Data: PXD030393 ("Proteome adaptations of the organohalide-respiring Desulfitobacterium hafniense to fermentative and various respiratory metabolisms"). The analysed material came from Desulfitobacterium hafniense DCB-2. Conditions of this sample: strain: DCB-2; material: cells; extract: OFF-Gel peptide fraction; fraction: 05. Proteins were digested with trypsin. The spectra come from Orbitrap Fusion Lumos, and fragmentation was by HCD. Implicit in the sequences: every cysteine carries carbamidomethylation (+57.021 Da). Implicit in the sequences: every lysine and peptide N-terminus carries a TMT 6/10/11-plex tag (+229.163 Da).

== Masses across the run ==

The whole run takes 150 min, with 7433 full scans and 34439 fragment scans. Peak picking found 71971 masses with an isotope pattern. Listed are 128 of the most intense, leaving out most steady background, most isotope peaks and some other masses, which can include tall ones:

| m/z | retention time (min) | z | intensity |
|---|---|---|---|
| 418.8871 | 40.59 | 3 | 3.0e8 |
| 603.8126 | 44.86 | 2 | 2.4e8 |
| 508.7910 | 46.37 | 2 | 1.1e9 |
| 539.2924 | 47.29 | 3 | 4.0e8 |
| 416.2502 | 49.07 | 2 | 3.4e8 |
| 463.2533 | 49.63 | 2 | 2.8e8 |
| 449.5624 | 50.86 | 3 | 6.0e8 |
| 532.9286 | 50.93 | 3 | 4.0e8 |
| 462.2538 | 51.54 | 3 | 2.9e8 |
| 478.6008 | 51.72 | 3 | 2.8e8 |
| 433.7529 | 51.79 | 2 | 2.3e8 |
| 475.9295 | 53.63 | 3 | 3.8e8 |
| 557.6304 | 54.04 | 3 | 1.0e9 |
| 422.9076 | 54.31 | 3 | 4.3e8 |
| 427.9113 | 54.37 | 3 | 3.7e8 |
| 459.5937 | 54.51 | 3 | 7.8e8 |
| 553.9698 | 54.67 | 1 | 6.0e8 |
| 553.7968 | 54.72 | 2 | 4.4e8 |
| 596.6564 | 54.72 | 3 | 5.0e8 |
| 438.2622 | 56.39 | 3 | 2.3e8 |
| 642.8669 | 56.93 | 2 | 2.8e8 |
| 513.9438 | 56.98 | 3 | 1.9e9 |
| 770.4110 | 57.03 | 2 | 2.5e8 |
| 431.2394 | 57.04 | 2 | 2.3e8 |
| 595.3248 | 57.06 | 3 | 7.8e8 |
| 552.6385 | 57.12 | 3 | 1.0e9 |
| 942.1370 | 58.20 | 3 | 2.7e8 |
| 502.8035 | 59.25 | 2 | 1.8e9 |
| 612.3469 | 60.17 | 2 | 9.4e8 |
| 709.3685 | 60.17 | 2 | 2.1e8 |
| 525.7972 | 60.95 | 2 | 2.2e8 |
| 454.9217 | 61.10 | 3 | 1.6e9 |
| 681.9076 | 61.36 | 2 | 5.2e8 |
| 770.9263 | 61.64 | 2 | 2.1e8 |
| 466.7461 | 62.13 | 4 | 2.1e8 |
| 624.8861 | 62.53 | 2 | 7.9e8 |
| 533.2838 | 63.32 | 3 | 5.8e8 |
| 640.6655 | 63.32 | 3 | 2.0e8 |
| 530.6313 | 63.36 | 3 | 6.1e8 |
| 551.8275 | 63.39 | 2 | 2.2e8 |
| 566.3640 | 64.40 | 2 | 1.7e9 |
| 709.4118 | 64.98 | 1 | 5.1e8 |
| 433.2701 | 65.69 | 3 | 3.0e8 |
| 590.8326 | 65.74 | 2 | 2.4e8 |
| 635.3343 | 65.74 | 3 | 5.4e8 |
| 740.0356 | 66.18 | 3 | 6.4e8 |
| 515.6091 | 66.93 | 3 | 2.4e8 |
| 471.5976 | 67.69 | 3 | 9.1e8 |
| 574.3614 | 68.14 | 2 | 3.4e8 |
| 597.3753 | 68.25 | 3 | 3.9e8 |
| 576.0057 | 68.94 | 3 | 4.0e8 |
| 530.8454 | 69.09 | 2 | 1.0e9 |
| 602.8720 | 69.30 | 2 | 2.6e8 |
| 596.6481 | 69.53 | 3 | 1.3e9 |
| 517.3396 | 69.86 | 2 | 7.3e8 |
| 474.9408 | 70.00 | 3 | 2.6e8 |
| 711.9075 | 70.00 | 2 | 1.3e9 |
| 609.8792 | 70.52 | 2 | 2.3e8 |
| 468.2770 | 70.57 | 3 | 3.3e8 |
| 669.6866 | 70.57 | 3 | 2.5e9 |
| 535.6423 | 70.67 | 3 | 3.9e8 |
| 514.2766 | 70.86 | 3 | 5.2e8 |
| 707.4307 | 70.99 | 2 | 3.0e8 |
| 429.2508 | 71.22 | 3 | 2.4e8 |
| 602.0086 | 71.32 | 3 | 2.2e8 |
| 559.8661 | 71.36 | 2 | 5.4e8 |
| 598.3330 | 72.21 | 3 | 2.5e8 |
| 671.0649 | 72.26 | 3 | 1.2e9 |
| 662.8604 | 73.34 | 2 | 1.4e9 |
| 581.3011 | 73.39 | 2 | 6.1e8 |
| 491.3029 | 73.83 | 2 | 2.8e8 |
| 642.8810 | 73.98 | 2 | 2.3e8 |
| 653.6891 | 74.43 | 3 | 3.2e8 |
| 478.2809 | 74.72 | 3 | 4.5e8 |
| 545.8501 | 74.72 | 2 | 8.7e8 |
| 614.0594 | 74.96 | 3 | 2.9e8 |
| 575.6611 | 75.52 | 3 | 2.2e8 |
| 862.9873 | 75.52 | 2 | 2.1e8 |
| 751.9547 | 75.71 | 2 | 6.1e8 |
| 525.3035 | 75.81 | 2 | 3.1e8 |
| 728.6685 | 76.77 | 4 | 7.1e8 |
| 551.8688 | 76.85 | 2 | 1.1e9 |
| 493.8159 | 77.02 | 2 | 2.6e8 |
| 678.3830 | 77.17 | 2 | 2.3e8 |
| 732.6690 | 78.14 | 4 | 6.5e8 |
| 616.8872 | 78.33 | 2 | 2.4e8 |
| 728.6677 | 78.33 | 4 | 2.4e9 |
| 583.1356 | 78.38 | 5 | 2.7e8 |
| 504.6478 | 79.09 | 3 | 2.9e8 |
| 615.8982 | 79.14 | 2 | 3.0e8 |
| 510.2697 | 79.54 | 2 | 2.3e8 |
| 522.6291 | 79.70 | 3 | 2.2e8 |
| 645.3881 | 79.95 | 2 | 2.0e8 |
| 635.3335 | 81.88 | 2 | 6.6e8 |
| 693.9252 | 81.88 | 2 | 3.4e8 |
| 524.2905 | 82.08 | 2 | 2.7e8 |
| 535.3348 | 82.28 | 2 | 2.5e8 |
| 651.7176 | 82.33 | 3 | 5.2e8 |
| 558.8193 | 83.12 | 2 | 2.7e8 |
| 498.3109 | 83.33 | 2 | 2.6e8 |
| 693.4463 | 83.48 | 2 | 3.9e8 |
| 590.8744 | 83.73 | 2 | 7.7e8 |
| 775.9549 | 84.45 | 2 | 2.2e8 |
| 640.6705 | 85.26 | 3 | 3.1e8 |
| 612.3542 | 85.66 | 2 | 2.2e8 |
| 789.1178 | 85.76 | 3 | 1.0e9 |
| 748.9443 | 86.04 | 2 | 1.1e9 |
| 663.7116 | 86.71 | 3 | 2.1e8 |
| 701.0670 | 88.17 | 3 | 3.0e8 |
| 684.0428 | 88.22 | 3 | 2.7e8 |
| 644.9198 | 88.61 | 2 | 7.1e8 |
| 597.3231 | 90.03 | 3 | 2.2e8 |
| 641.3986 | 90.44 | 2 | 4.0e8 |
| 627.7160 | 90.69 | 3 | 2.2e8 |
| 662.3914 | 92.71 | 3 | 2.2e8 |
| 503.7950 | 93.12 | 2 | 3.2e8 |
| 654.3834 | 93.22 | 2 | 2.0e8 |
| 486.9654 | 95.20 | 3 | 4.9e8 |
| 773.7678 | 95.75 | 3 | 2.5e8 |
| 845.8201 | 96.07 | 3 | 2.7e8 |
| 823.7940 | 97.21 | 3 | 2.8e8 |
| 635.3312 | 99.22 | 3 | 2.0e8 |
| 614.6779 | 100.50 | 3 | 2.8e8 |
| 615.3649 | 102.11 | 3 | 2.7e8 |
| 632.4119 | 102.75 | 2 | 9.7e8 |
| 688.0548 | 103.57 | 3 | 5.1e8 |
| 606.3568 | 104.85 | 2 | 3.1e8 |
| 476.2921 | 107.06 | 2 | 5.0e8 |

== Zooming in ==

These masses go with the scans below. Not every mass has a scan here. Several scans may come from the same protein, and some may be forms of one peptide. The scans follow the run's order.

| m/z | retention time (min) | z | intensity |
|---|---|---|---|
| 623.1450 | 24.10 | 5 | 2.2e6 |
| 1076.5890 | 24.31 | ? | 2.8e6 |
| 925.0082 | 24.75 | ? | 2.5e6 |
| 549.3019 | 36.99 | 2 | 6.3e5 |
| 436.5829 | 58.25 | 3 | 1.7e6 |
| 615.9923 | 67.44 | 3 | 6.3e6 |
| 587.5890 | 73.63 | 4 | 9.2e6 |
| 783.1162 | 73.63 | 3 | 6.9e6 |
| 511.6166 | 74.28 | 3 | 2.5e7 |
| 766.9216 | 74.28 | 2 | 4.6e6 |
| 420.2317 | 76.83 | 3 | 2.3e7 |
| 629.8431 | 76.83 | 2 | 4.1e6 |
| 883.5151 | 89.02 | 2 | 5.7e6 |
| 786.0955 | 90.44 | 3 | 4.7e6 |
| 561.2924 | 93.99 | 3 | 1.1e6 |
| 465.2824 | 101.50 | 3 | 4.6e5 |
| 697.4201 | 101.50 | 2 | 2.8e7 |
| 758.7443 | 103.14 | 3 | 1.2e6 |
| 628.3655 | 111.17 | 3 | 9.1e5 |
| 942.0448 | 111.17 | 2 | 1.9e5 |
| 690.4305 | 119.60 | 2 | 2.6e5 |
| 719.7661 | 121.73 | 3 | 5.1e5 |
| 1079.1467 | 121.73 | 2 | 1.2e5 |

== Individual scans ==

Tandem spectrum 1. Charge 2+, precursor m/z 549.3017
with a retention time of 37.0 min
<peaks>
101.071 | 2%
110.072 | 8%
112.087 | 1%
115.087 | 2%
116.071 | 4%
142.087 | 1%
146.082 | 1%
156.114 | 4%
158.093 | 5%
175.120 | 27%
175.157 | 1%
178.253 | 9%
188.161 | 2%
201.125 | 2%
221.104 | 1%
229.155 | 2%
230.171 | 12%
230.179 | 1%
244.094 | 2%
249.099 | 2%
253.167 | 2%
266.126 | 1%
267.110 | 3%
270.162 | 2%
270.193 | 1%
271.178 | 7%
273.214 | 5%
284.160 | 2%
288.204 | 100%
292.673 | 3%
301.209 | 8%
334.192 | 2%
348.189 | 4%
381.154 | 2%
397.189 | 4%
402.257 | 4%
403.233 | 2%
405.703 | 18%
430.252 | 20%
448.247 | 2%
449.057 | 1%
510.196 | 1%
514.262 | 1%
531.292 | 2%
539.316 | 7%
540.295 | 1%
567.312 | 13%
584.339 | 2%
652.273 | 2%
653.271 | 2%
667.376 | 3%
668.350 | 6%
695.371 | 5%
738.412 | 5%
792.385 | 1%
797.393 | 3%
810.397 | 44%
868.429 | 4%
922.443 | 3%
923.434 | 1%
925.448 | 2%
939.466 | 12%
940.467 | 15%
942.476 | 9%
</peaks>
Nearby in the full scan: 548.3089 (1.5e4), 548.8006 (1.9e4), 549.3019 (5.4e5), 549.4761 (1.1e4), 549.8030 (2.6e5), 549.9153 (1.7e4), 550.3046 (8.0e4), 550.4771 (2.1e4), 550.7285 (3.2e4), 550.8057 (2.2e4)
Fragment matches: 175.120 y1 +R, 288.204 y2 +I, 403.233 y3 +D, 531.292 y4 +Q, 668.350 y5 +H, 797.393 y6 +E, 301.209 b1 +A, 430.252 b2 +E, 567.312 b3 +H, 695.371 b4 +Q, 348.189 b4^2, 810.397 b5 +D, 405.703 b5^2, 158.093 y1-NH3, 270.193 y2-H2O, 271.178 y2-NH3, 514.262 y4-NH3, 792.385 b5-H2O, 397.189 b5-NH3^2, 273.214 a1, 402.257 a2, 539.316 a3, 667.376 a4, 540.295 precursor-H2O^2, 244.094 internal QD, 249.099 internal EH-H2O, 266.126 internal HQ, 267.110 internal EH, 381.154 internal HQD, 510.196 internal EHQD, 101.071 immonium Q, 110.072 immonium H, 112.087 immonium R-NH3, 230.171 tag ion
Suggested sequence: AEHQDIR
Estimated confidence: confident
Also possible: n/a

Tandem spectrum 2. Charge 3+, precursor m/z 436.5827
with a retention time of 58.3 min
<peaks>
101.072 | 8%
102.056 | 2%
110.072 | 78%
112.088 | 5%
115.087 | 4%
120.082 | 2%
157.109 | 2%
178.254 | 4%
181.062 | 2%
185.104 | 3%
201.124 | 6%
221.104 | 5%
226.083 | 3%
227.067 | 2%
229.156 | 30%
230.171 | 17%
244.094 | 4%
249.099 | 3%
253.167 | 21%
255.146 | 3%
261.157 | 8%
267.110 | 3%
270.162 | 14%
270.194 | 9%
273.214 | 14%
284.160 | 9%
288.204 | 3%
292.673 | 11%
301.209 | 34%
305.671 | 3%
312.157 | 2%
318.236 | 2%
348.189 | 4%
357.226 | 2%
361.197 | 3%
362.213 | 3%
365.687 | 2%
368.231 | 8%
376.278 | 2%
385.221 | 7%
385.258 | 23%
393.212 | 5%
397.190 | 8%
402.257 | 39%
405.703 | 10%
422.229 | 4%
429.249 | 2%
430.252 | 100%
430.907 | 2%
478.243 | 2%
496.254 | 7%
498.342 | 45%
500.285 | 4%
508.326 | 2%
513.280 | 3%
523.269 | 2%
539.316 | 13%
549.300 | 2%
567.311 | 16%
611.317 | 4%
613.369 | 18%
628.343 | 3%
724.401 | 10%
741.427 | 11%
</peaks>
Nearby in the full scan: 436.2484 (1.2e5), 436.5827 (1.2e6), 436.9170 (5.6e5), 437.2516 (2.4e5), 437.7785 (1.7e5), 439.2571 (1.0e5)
Relative to scan 1, the neutral mass is about 210.14 Da heavier. The peaks in common include scan 1's b1, b2, b3, b4^2 and b5^2. Shifted by that mass: that scan's y1 to 385.258 (y3 here), y2 to 498.342 (y4 here), y3 to 613.369 (y5 here), y4 to 741.427 (y6 here).
Fragment matches: 229.156 y2 +PL, 385.258 y3 +R, 498.342 y4 +I, 613.369 y5 +D, 741.427 y6 +Q, 301.209 b1 +A, 430.252 b2 +E, 567.311 b3 +H, 284.160 b3^2, 348.189 b4^2 +Q, 405.703 b5^2 +D, 368.231 y3-NH3, 724.401 y6-NH3, 362.213 y6-H2O^2, 549.300 b3-H2O, 397.190 b5-NH3^2, 273.214 a1, 402.257 a2, 539.316 a3, 430.907 precursor-NH3^3, 244.094 internal QD, 249.099 internal EH-H2O, 267.110 internal EH, 270.194 internal IR, 385.221 internal DIR, 513.280 internal QDIR, 101.072 immonium Q, 102.056 immonium E, 110.072 immonium H, 112.088 immonium R-NH3, 230.171 tag ion
Suggested sequence: AEHQDIRPL
Estimated confidence: confident
Also possible: n/a

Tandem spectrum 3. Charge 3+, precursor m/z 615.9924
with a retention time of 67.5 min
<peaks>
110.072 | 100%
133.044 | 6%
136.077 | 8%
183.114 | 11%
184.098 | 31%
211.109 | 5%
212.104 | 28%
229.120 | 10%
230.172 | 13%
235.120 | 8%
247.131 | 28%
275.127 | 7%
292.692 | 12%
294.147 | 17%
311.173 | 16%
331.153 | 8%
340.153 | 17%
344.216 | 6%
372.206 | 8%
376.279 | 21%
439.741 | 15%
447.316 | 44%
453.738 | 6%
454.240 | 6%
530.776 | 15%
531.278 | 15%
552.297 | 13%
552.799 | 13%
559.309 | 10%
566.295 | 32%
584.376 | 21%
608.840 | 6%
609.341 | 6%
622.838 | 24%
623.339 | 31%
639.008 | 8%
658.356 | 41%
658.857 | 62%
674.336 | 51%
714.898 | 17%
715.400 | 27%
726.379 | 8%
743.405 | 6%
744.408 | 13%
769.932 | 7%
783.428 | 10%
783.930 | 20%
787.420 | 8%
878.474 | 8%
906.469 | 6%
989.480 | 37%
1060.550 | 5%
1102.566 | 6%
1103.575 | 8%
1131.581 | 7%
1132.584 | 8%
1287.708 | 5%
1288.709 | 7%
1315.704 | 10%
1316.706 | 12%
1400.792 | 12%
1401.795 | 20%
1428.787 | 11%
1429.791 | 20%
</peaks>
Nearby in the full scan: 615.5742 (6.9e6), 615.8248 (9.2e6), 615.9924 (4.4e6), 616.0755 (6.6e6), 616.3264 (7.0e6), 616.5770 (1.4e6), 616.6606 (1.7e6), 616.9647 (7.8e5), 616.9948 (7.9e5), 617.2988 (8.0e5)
Fragment matches: 376.279 y1 +K, 447.316 y2 +A, 584.376 y3 +H, 292.692 y3^2, 744.408 y4 +C, 344.216 b1 +N, 559.309 b3 +TN, 674.336 b4 +D, 787.420 b5 +I, 989.480 b7 +SD, 1102.566 b8 +L, 110.072 immonium H, 133.044 immonium C(cam), 230.172 tag ion, 1103.575 b8 13C
Suggested sequence: NTNDISDLCHAK
Estimated confidence: confident
Also possible: n/a

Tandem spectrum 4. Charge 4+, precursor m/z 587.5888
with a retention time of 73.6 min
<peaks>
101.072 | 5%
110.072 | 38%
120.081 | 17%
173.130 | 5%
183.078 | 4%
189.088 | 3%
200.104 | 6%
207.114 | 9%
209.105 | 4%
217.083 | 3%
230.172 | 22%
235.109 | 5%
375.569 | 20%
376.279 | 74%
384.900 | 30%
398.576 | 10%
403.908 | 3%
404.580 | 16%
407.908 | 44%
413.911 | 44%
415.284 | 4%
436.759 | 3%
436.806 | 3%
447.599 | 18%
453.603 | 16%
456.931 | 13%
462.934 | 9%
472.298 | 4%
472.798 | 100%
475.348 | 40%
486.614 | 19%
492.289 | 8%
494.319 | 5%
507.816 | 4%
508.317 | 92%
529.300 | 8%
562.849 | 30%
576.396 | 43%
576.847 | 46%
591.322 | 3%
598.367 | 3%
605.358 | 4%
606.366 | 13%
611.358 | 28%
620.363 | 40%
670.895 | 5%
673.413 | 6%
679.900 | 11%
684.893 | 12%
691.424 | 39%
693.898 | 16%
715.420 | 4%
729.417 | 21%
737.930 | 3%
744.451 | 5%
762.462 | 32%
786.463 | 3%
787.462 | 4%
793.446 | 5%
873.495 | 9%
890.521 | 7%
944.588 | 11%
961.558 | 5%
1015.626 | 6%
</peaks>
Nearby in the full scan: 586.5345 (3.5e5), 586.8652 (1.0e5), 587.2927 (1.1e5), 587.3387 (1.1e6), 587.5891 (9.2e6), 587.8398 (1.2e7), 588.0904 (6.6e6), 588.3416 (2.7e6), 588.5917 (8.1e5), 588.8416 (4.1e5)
Fragment matches: 376.279 y1 +K, 475.348 y2 +V, 576.396 y3 +T, 691.424 y4 +D, 762.462 y5 +A, 890.521 y6 +Q, 961.558 y7 +A, 415.284 b3^2 +LKE, 944.588 b4 +D, 472.798 b4^2, 1015.626 b5 +A, 508.317 b5^2, 576.847 b6^2 +H, 384.900 b6^3, 620.363 b7^2 +S, 413.911 b7^3, 693.898 b8^2 +F, 462.934 b8^3, 729.417 b9^2 +A, 486.614 b9^3, 793.446 b10^2 +Q, 529.300 b10^3, 591.322 b12^3 +AD, 673.413 y4-H2O, 744.451 y5-H2O, 873.495 y6-NH3, 436.759 y6-H2O^2, 611.358 b7-H2O^2, 684.893 b8-H2O^2, 189.088 internal DT-CO, 200.104 internal AQ, 207.114 internal SF-CO, 209.105 internal AH, 217.083 internal DT, 235.109 internal SF, 101.072 immonium Q, 110.072 immonium H, 120.081 immonium F, 230.172 tag ion
Suggested sequence: LKEDAHSFAQADTVK
Estimated confidence: confident
Also possible: n/a

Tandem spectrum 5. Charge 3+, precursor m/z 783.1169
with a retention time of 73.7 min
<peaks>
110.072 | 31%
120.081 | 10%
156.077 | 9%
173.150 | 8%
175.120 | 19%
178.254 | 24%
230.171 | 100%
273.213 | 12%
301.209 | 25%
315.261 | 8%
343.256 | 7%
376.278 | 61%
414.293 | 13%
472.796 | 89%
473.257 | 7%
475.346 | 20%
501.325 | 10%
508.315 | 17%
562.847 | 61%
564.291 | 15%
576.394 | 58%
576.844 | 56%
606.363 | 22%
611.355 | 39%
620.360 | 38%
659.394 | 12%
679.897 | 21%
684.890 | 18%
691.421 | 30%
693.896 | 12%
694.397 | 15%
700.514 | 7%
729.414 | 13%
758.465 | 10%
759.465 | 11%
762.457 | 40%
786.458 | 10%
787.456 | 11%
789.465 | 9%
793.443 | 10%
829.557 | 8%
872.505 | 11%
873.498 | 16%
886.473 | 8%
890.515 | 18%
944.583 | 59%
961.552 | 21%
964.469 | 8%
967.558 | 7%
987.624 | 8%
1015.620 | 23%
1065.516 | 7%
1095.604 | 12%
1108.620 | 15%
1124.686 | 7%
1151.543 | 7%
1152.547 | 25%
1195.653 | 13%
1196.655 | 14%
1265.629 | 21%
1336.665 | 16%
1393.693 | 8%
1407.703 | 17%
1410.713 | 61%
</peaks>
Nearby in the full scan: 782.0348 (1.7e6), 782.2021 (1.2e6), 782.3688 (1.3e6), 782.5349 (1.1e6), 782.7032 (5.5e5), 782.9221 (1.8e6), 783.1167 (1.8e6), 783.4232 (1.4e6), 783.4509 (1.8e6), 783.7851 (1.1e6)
Same neutral mass as scan 4, at another charge and at about the same time. Shared peaks include that scan's b10^2, y1, y2, y3, y4, y5, y6 and y7.
Fragment matches: 376.278 y1 +K, 475.346 y2 +V, 576.394 y3 +T, 691.421 y4 +D, 762.457 y5 +A, 890.515 y6 +Q, 961.552 y7 +A, 1108.620 y8 +F, 1195.653 y9 +S, 343.256 b1 +L, 700.514 b2 +K, 829.557 b3 +E, 944.583 b4 +D, 472.796 b4^2, 1015.620 b5 +A, 508.315 b5^2, 576.844 b6^2 +H, 620.360 b7^2 +S, 693.896 b8^2 +F, 729.414 b9^2 +A, 793.443 b10^2 +Q, 886.473 b12^2 +AD, 872.505 y6-H2O, 873.498 y6-NH3, 611.355 b7-H2O^2, 684.890 b8-H2O^2, 315.261 a1, 987.624 a5, 110.072 immonium H, 120.081 immonium F, 230.171 tag ion, 694.397 b8^2 13C, 1196.655 y9 13C
Suggested sequence: LKEDAHSFAQADTVK
Estimated confidence: confident
Also possible: n/a

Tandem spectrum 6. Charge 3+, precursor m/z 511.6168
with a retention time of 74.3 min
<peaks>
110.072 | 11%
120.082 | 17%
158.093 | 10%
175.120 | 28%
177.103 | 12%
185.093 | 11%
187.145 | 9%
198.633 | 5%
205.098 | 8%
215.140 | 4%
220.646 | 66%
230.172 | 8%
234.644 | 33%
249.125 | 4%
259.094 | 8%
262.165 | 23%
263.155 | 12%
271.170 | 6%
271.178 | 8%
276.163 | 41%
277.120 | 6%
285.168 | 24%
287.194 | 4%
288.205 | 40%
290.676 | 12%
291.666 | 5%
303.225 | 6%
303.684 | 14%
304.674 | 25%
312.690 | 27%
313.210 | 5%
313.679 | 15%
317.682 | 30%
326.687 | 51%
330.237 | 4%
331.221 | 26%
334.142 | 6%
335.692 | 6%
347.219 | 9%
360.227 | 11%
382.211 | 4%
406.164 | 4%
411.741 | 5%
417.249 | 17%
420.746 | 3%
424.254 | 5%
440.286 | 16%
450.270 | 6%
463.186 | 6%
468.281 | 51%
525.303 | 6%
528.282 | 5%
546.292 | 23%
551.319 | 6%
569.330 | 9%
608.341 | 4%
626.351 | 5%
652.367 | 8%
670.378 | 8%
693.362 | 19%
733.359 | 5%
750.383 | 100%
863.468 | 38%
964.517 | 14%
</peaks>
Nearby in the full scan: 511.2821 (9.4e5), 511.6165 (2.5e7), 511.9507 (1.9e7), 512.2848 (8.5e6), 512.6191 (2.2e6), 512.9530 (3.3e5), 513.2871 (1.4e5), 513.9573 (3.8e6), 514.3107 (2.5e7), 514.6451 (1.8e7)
Fragment matches: 175.120 y1 +R, 288.205 y2 +L, 417.249 y3 +E, 546.292 y4 +E, 693.362 y5 +F, 750.383 y6 +G, 863.468 y7 +L, 964.517 y8 +T, 331.221 b1 +T, 468.281 b2 +H, 234.644 b2^2, 569.330 b3 +T, 285.168 b3^2, 670.378 b4 +T, 335.692 b4^2, 420.746 b6^2 +LG, 158.093 y1-NH3, 271.178 y2-NH3, 528.282 y4-H2O, 733.359 y6-NH3, 450.270 b2-H2O, 551.319 b3-H2O, 276.163 b3-H2O^2, 652.367 b4-H2O, 326.687 b4-H2O^2, 411.741 b6-H2O^2, 303.225 a1, 440.286 a2, 177.103 internal GF-CO, 187.145 internal TL-CO, 205.098 internal GF, 215.140 internal TL, 249.125 internal FE-CO, 259.094 internal EE, 277.120 internal FE, 334.142 internal GFE, 406.164 internal FEE, 463.186 internal GFEE, 110.072 immonium H, 120.082 immonium F, 230.172 tag ion
Suggested sequence: THTTLGFEELR
Estimated confidence: confident
Also possible: n/a

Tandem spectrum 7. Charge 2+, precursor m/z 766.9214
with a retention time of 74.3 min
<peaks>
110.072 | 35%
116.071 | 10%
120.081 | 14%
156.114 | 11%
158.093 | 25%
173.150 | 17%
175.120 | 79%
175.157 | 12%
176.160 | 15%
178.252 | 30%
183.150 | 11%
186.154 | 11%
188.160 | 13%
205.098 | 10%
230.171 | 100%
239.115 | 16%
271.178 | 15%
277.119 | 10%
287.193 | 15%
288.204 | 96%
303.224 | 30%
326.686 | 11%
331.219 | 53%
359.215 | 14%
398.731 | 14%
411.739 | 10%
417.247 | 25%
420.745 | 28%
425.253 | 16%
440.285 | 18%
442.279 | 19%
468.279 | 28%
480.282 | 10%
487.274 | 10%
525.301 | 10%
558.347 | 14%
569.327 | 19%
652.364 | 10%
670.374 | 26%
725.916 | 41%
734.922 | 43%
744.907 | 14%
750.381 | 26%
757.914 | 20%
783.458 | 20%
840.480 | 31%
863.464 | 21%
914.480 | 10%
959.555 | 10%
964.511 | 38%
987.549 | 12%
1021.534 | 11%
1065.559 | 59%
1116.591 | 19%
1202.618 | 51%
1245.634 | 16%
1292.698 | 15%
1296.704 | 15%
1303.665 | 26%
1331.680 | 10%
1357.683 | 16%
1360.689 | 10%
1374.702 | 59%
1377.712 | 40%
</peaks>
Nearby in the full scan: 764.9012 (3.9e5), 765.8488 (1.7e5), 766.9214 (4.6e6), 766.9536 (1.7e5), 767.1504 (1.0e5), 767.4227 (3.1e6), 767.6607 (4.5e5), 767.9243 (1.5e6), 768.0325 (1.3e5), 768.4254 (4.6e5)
Same neutral mass as scan 6, in a different charge state and at about the same time. Recurring here: that scan's b4, b6^2, y1, y2, y3, y6, y7 and y8.
Fragment matches: 175.120 y1 +R, 288.204 y2 +L, 417.247 y3 +E, 750.381 y6 +GFE, 863.464 y7 +L, 964.511 y8 +T, 1065.559 y9 +T, 1202.618 y10 +H, 331.219 b1 +T, 468.279 b2 +H, 569.327 b3 +T, 670.374 b4 +T, 783.458 b5 +L, 840.480 b6 +G, 420.745 b6^2, 987.549 b7 +F, 1116.591 b8 +E, 1245.634 b9 +E, 158.093 y1-NH3, 271.178 y2-NH3, 652.364 b4-H2O, 411.739 b6-H2O^2, 303.224 a1, 440.285 a2, 959.555 a7, 757.914 precursor-H2O^2, 205.098 internal GF, 239.115 internal HT, 277.119 internal FE, 110.072 immonium H, 120.081 immonium F, 230.171 tag ion
Suggested sequence: THTTLGFEELR
Estimated confidence: confident
Also possible: n/a

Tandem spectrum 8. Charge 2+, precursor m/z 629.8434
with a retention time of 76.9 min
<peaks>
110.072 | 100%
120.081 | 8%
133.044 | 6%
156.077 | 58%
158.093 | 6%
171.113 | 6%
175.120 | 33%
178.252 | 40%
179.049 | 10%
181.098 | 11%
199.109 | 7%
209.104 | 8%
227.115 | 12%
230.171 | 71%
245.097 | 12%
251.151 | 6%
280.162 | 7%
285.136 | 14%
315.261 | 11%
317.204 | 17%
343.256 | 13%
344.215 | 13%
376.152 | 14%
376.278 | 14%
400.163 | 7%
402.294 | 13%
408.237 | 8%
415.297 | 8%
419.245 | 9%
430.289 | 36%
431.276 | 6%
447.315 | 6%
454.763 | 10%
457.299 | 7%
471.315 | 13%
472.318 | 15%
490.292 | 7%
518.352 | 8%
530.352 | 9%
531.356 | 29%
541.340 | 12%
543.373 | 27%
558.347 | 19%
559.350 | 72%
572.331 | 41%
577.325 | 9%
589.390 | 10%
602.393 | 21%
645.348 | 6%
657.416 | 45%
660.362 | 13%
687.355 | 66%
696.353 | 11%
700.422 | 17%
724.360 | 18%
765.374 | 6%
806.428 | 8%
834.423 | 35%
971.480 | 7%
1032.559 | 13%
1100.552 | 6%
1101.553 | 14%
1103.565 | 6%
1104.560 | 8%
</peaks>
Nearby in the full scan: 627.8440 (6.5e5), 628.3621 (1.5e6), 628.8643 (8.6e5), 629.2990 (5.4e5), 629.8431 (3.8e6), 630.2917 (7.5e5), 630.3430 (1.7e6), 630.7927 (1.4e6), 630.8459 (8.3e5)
Fragment matches: 175.120 y1 +R, 344.215 b1 +N, 457.299 b2 +L, 572.331 b3 +D, 687.355 b4 +D, 834.423 b5 +F, 971.480 b6 +H, 158.093 y1-NH3, 408.237 y3-NH3, 806.428 a5, 400.163 internal DFH, 110.072 immonium H, 120.081 immonium F, 230.171 tag ion
Suggested sequence: NLDDFHLR
Estimated confidence: confident
Also possible: n/a

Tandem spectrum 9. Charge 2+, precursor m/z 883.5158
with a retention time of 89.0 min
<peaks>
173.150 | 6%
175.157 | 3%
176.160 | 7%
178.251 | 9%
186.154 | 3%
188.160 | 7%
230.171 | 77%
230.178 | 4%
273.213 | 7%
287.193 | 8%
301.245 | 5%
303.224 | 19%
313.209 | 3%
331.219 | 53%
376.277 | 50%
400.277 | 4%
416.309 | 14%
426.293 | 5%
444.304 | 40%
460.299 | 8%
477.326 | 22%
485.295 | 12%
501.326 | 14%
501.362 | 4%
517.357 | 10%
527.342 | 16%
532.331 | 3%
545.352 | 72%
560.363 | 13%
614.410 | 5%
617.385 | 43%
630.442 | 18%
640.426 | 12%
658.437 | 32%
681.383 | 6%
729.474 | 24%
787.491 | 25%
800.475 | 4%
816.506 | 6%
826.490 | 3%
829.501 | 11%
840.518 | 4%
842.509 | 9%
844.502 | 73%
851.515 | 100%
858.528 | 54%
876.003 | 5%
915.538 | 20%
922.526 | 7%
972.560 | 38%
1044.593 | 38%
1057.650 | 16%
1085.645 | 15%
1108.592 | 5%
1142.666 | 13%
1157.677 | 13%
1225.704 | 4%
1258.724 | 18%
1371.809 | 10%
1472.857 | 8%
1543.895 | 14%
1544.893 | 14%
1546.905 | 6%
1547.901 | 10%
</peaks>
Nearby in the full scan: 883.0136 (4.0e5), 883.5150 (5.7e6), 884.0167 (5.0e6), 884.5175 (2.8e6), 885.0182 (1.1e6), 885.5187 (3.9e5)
Fragment matches: 376.277 y1 +K, 477.326 y2 +T, 681.383 y4 +GM[Oxidation], 922.526 y7 +AGI, 1108.592 y9 +AD, 331.219 b1 +T, 444.304 b2 +L, 545.352 b3 +T, 658.437 b4 +I, 729.474 b5 +A, 844.502 b6 +D, 915.538 b7 +A, 972.560 b8 +G, 1085.645 b9 +I, 1142.666 b10 +G, 460.299 y2-NH3, 560.363 y3-CH4SO, 617.385 y4-CH4SO, 787.491 y6-CH4SO, 858.528 y7-CH4SO, 1044.593 y9-CH4SO, 1157.677 y10-CH4SO, 1258.724 y11-CH4SO, 1371.809 y12-CH4SO, 426.293 b2-H2O, 527.342 b3-H2O, 640.426 b4-H2O, 826.490 b6-H2O, 1225.704 b11-CH4SO, 303.224 a1, 416.309 a2, 517.357 a3, 630.442 a4, 816.506 a6, 1057.650 a9, 851.515 precursor-CH4SO^2, 230.171 tag ion
Suggested sequence: TLTIADAGIGM[Oxidation]TK
Estimated confidence: confident
Also possible: n/a

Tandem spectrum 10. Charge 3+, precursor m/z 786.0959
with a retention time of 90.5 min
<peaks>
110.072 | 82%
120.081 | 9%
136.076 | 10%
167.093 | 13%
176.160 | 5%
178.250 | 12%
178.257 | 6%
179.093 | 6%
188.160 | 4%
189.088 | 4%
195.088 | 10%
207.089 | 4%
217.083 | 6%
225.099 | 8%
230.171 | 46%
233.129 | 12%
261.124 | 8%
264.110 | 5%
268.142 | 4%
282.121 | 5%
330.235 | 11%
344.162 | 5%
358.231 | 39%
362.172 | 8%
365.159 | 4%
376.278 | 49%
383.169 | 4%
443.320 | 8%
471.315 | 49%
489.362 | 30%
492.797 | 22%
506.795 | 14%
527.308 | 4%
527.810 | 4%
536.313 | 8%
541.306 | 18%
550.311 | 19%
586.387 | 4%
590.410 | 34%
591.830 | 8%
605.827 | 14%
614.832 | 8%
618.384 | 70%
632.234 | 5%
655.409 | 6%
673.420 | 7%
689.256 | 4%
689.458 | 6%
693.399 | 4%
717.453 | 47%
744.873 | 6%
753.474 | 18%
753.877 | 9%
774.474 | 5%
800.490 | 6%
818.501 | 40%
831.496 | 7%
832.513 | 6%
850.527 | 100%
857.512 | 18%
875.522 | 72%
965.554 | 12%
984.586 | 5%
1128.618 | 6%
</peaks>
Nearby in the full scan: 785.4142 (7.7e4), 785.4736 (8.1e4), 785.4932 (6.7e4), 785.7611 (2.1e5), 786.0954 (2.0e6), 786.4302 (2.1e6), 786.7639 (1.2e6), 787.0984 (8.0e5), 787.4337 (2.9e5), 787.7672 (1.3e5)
Fragment matches: 376.278 y1 +K, 489.362 y2 +L, 590.410 y3 +T, 753.474 y4 +Y, 850.527 y5 +P, 965.554 y6 +D, 1128.618 y7 +Y, 358.231 b1 +Q, 471.315 b2 +I, 618.384 b3 +F, 717.453 b4 +V, 818.501 b5 +T, 875.522 b6 +G, 506.795 b7^2 +H, 550.311 b8^2 +S, 614.832 b9^2 +E, 753.877 b11^2 +YD, 832.513 y5-H2O, 800.490 b5-H2O, 857.512 b6-H2O, 541.306 b8-H2O^2, 605.827 b9-H2O^2, 744.873 b11-H2O^2, 330.235 a1, 443.320 a2, 689.458 a4, 167.093 internal GH-CO, 189.088 internal SE-CO, 195.088 internal GH, 207.089 internal HS-H2O, 217.083 internal SE, 225.099 internal HS, 233.129 internal PY-CO, 261.124 internal PY, 264.110 internal GHS-H2O, 282.121 internal GHS, 344.162 internal PYT-H2O, 362.172 internal PYT, 383.169 internal TGHS, 110.072 immonium H, 120.081 immonium F, 136.076 immonium Y, 230.171 tag ion
Suggested sequence: QIFVTGHSEYDPYTLK
Estimated confidence: confident
Also possible: n/a

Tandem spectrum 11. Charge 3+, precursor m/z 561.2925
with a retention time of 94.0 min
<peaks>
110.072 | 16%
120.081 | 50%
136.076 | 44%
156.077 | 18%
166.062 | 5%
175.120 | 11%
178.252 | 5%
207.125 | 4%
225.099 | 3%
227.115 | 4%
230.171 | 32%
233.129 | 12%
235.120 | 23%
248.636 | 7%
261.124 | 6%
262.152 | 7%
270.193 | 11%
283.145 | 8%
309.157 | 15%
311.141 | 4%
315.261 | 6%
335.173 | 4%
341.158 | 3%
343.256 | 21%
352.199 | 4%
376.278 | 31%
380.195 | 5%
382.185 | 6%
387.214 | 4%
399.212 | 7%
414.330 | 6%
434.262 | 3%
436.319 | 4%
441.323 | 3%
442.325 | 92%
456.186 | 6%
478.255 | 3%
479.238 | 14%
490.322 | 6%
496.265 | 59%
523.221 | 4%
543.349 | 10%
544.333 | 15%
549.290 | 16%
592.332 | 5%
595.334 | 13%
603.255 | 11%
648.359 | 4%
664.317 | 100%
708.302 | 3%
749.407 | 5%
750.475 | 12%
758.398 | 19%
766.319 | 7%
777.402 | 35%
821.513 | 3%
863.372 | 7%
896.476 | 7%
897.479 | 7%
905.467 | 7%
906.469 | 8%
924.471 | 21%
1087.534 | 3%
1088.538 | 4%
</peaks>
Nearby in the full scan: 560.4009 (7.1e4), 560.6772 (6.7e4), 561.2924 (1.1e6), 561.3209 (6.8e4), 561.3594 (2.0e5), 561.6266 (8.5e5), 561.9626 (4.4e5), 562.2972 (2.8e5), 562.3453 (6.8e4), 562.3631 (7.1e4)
Fragment matches: 175.120 y1 +R, 262.152 y2 +S, 399.212 y3 +H, 496.265 y4 +P, 248.636 y4^2, 595.334 y5 +V, 758.398 y6 +Y, 905.467 y7 +F, 434.262 b2 +GF, 549.290 b3 +D, 664.317 b4 +D, 777.402 b5 +I, 924.471 b6 +F, 1087.534 b7 +Y, 382.185 y3-NH3, 478.255 y4-H2O, 479.238 y4-NH3, 749.407 a5, 896.476 a6, 207.125 internal PH-CO, 225.099 internal HS, 235.120 internal PH, 283.145 internal FY-CO, 311.141 internal FY, 110.072 immonium H, 120.081 immonium F, 136.076 immonium Y, 230.171 tag ion, 897.479 a6 13C, 906.469 y7 13C, 1088.538 b7 13C
Suggested sequence: GFDDIFYVPHSR
Estimated confidence: confident
Also possible: n/a

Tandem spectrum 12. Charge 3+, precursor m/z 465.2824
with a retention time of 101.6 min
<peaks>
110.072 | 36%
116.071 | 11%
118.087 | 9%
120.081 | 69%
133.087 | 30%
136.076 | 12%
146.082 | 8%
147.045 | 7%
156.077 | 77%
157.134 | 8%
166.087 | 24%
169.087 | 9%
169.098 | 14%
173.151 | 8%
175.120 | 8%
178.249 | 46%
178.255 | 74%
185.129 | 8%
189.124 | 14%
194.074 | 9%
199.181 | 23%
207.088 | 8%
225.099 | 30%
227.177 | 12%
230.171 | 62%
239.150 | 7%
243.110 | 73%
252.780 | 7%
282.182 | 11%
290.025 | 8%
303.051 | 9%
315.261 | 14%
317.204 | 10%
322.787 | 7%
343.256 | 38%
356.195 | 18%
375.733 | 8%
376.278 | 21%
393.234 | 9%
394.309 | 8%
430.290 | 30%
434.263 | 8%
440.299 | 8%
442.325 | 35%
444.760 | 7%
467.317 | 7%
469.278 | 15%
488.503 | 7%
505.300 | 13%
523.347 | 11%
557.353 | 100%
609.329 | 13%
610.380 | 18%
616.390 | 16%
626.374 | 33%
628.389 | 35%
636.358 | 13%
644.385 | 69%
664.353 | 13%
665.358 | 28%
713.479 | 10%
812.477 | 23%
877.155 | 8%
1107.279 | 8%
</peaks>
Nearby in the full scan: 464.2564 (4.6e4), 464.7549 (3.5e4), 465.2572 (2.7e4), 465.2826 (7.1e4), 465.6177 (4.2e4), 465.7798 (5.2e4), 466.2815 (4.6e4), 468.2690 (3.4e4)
Fragment matches: 156.077 y1 +H, 243.110 y2 +S, 356.195 y3 +L, 469.278 y4 +I, 375.733 y7^2 +PAI, 343.256 b1 +L, 442.325 b2 +V, 557.353 b3 +D, 644.385 b4 +S, 812.477 b6 +PA, 225.099 y2-H2O, 626.374 b4-H2O, 315.261 a1, 616.390 a4, 157.134 internal AI-CO, 169.098 internal PA, 185.129 internal AI, 199.181 internal II-CO, 227.177 internal II, 282.182 internal PAI, 110.072 immonium H, 230.171 tag ion
Suggested sequence: LVDSPAIILSH
Estimated confidence: confident
Also possible: n/a

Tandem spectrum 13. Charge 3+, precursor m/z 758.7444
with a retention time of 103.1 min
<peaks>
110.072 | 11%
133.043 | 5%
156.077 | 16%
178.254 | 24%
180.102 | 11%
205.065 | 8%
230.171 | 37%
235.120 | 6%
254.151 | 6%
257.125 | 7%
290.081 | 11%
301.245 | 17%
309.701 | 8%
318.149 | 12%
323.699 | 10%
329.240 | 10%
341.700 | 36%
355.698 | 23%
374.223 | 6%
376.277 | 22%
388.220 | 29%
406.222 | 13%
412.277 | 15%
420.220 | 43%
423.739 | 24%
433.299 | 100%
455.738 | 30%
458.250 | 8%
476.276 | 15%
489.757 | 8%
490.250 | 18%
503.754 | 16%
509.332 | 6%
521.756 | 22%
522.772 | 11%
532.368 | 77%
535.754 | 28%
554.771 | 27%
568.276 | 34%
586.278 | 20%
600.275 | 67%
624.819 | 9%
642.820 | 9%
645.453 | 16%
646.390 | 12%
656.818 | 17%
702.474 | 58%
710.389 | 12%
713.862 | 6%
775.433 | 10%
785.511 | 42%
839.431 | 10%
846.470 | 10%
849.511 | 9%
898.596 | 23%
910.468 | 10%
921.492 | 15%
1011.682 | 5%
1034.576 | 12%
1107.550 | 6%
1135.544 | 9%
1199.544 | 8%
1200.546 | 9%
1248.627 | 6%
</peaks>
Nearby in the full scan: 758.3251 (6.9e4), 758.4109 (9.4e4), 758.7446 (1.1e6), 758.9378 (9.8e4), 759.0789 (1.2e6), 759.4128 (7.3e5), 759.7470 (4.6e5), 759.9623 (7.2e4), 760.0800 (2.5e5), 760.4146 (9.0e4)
Fragment matches: 376.277 y1 +K, 433.299 y2 +G, 532.368 y3 +V, 645.453 y4 +L, 702.474 y5 +G, 849.511 y6 +M[Oxidation], 329.240 b1 +V, 476.276 b2 +M[Oxidation], 710.389 b4 +PH, 355.698 b4^2, 839.431 b5 +E, 420.220 b5^2, 910.468 b6 +A, 455.738 b6^2, 535.754 b7^2 +C, 1199.544 b8 +E, 600.275 b8^2, 656.818 b9^2 +I, 785.511 y6-CH4SO, 898.596 y7-CH4SO, 1011.682 y8-CH4SO, 412.277 b2-CH4SO, 509.332 b3-CH4SO, 646.390 b4-CH4SO, 775.433 b5-CH4SO, 846.470 b6-CH4SO, 1135.544 b8-CH4SO, 1248.627 b9-CH4SO, 301.245 a1, 205.065 internal M[Oxidation]G, 235.120 internal PH, 290.081 internal CE, 318.149 internal LM[Oxidation]G, 110.072 immonium H, 133.043 immonium C(cam), 230.171 tag ion, 1200.546 b8 13C
Suggested sequence: VM[Oxidation]PHEACEILM[Oxidation]GLVGK
Estimated confidence: confident
Also possible: n/a

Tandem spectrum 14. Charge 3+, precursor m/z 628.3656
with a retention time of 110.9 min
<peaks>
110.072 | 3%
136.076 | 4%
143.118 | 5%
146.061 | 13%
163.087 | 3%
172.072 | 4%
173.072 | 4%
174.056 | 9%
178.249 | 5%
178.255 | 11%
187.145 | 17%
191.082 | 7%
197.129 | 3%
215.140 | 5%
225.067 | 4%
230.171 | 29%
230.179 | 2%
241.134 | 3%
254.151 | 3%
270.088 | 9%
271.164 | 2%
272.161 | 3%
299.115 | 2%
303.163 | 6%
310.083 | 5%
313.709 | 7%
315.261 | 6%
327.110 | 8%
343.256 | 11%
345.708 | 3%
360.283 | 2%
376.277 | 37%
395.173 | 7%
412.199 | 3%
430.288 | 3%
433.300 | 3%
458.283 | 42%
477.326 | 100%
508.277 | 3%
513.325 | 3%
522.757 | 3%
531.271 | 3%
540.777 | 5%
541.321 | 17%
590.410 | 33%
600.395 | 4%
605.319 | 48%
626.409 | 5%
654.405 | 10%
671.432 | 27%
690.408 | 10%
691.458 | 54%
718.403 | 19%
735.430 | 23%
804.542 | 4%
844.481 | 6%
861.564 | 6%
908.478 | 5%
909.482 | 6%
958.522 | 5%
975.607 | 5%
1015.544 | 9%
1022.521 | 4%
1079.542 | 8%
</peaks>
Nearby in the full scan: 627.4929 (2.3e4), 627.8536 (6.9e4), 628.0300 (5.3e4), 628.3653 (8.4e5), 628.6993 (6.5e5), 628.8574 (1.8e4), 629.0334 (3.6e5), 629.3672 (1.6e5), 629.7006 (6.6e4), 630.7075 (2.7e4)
Fragment matches: 376.277 y1 +K, 477.326 y2 +T, 590.410 y3 +I, 691.458 y4 +T, 804.542 y5 +L, 861.564 y6 +G, 975.607 y7 +N, 343.256 b1 +I, 458.283 b2 +D, 605.319 b3 +M[Oxidation], 718.403 b4 +I, 908.478 b5 +W[Trp->Kynurenin], 1022.521 b6 +N, 1079.542 b7 +G, 541.321 b3-CH4SO, 654.405 b4-CH4SO, 844.481 b5-CH4SO, 958.522 b6-CH4SO, 1015.544 b7-CH4SO, 315.261 a1, 430.288 a2, 690.408 a4, 172.072 internal NG, 187.145 internal LT-CO, 197.129 internal LT-H2O, 215.140 internal LT, 254.151 internal GLT-H2O, 272.161 internal GLT, 230.171 tag ion, 909.482 b5 13C
Suggested sequence: IDM[Oxidation]IW[Trp->Kynurenin]NGLTITK
Estimated confidence: probable
Also possible: n/a

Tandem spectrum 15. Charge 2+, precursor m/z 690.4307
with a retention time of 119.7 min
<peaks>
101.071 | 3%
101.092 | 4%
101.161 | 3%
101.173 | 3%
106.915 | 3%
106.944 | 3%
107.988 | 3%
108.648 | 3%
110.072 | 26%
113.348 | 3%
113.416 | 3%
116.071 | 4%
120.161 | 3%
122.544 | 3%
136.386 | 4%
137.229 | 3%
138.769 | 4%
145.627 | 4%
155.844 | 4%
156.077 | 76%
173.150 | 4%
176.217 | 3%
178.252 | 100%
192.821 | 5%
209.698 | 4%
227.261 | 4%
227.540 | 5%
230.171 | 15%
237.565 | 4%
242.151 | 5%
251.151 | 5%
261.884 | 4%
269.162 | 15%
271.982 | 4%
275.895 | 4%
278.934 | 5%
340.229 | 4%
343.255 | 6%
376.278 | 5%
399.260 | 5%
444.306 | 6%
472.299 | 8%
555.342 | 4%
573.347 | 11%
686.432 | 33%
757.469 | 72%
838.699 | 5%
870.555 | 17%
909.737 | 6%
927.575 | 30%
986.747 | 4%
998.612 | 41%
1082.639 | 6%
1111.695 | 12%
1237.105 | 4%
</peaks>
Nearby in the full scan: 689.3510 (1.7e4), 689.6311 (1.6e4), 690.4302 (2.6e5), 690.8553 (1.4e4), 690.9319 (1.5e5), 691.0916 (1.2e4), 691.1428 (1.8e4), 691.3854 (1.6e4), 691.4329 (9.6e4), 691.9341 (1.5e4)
Fragment matches: 156.077 y1 +H, 269.162 y2 +L, 343.255 b1 +L, 472.299 b2 +E, 573.347 b3 +T, 686.432 b4 +L, 757.469 b5 +A, 870.555 b6 +I, 927.575 b7 +G, 998.612 b8 +A, 1111.695 b9 +L, 251.151 y2-H2O, 555.342 b3-H2O, 444.306 a2, 242.151 internal AIG, 399.260 internal TLAI, 110.072 immonium H, 230.171 tag ion
Suggested sequence: LETLAIGALLH
Estimated confidence: confident
Also possible: n/a

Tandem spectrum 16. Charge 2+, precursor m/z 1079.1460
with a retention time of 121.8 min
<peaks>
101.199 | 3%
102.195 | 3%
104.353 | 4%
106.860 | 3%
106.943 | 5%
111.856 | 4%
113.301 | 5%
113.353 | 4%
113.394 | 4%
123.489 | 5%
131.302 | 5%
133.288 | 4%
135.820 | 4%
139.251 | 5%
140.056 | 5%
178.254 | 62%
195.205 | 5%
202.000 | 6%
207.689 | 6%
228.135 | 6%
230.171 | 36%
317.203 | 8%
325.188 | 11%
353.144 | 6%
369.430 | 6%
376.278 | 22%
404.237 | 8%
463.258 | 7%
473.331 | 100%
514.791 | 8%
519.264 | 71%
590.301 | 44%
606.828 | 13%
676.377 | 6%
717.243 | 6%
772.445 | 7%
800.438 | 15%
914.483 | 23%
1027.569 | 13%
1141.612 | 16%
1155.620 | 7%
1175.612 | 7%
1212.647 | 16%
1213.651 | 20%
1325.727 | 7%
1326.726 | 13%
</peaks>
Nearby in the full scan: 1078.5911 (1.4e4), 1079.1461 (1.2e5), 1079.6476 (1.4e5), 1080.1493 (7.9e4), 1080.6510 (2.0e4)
Fragment matches: 376.278 y1 +K, 473.331 y2 +P, 317.203 b1 +S, 404.237 b2 +S, 519.264 b3 +D, 590.301 b4 +A, 800.438 b6 +PI, 914.483 b7 +N, 1027.569 b8 +L, 1141.612 b9 +N, 1212.647 b10 +A, 1325.727 b11 +L, 772.445 a6, 228.135 internal IN, 325.188 internal PIN, 230.171 tag ion, 1213.651 b10 13C
Suggested sequence: SSDAPINLNALLFVPK
Estimated confidence: confident
Also possible: n/a

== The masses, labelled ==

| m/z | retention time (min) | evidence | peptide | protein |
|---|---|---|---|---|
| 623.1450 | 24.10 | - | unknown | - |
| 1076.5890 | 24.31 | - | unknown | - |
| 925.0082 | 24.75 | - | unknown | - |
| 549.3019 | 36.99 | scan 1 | AEHQDIR | metAA |
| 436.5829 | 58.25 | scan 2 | AEHQDIRPL | metAA |
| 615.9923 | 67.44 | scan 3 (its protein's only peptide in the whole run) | NTNDISDLCHAK | Antitoxin (B8G1F7) (rests on one peptide) |
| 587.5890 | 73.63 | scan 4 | LKEDAHSFAQADTVK | htpG |
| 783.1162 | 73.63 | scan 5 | LKEDAHSFAQADTVK | htpG |
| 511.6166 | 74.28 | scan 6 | THTTLGFEELR | Metal dependent phosphohydrolase (B8G020) |
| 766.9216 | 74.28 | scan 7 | THTTLGFEELR | Metal dependent phosphohydrolase (B8G020) |
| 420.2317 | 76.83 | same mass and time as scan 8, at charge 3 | NLDDFHLR | Metal dependent phosphohydrolase (B8G020) |
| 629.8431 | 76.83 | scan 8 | NLDDFHLR | Metal dependent phosphohydrolase (B8G020) |
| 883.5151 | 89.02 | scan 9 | TLTIADAGIGM[Oxidation]TK | htpG |
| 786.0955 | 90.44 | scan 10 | QIFVTGHSEYDPYTLK | metAA |
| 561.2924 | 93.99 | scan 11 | GFDDIFYVPHSR | metAA |
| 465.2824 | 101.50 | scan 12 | LVDSPAIILSH | htpG |
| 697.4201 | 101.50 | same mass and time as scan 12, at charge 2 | LVDSPAIILSH | htpG |
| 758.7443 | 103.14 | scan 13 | VM[Oxidation]PHEACEILM[Oxidation]GLVGK | Metal dependent phosphohydrolase (B8G020) |
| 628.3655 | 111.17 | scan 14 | IDM[Oxidation]IW[Trp->Kynurenin]NGLTITK | Extracellular solute-binding protein family 3 (B8FWQ3) |
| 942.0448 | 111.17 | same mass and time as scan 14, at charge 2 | IDM[Oxidation]IW[Trp->Kynurenin]NGLTITK | Extracellular solute-binding protein family 3 (B8FWQ3) |
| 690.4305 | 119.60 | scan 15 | LETLAIGALLH | Metal dependent phosphohydrolase (B8G020) |
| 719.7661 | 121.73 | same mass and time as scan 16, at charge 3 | SSDAPINLNALLFVPK | htpG |
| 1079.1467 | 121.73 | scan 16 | SSDAPINLNALLFVPK | htpG |

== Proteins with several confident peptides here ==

- Scans 1, 2, 10 and 11: 4 peptides of Homoserine O-acetyltransferase (metAA, B8FWT4). These scans cover residues 28-36, 182-193 and 229-244 of its 307 residues.
- Scans 4, 5, 9, 12 and 16: 4 peptides of Chaperone protein HtpG (htpG, Q24VT7). These scans cover residues 75-87, 180-194, 255-270 and 519-529 of its 614 residues.
- Scans 6, 7, 8, 13 and 15: 4 peptides of Metal dependent phosphohydrolase (Dhaf_3058, B8G020). These scans cover residues 90-97, 152-162, 190-200 and 260-275 of its 352 residues.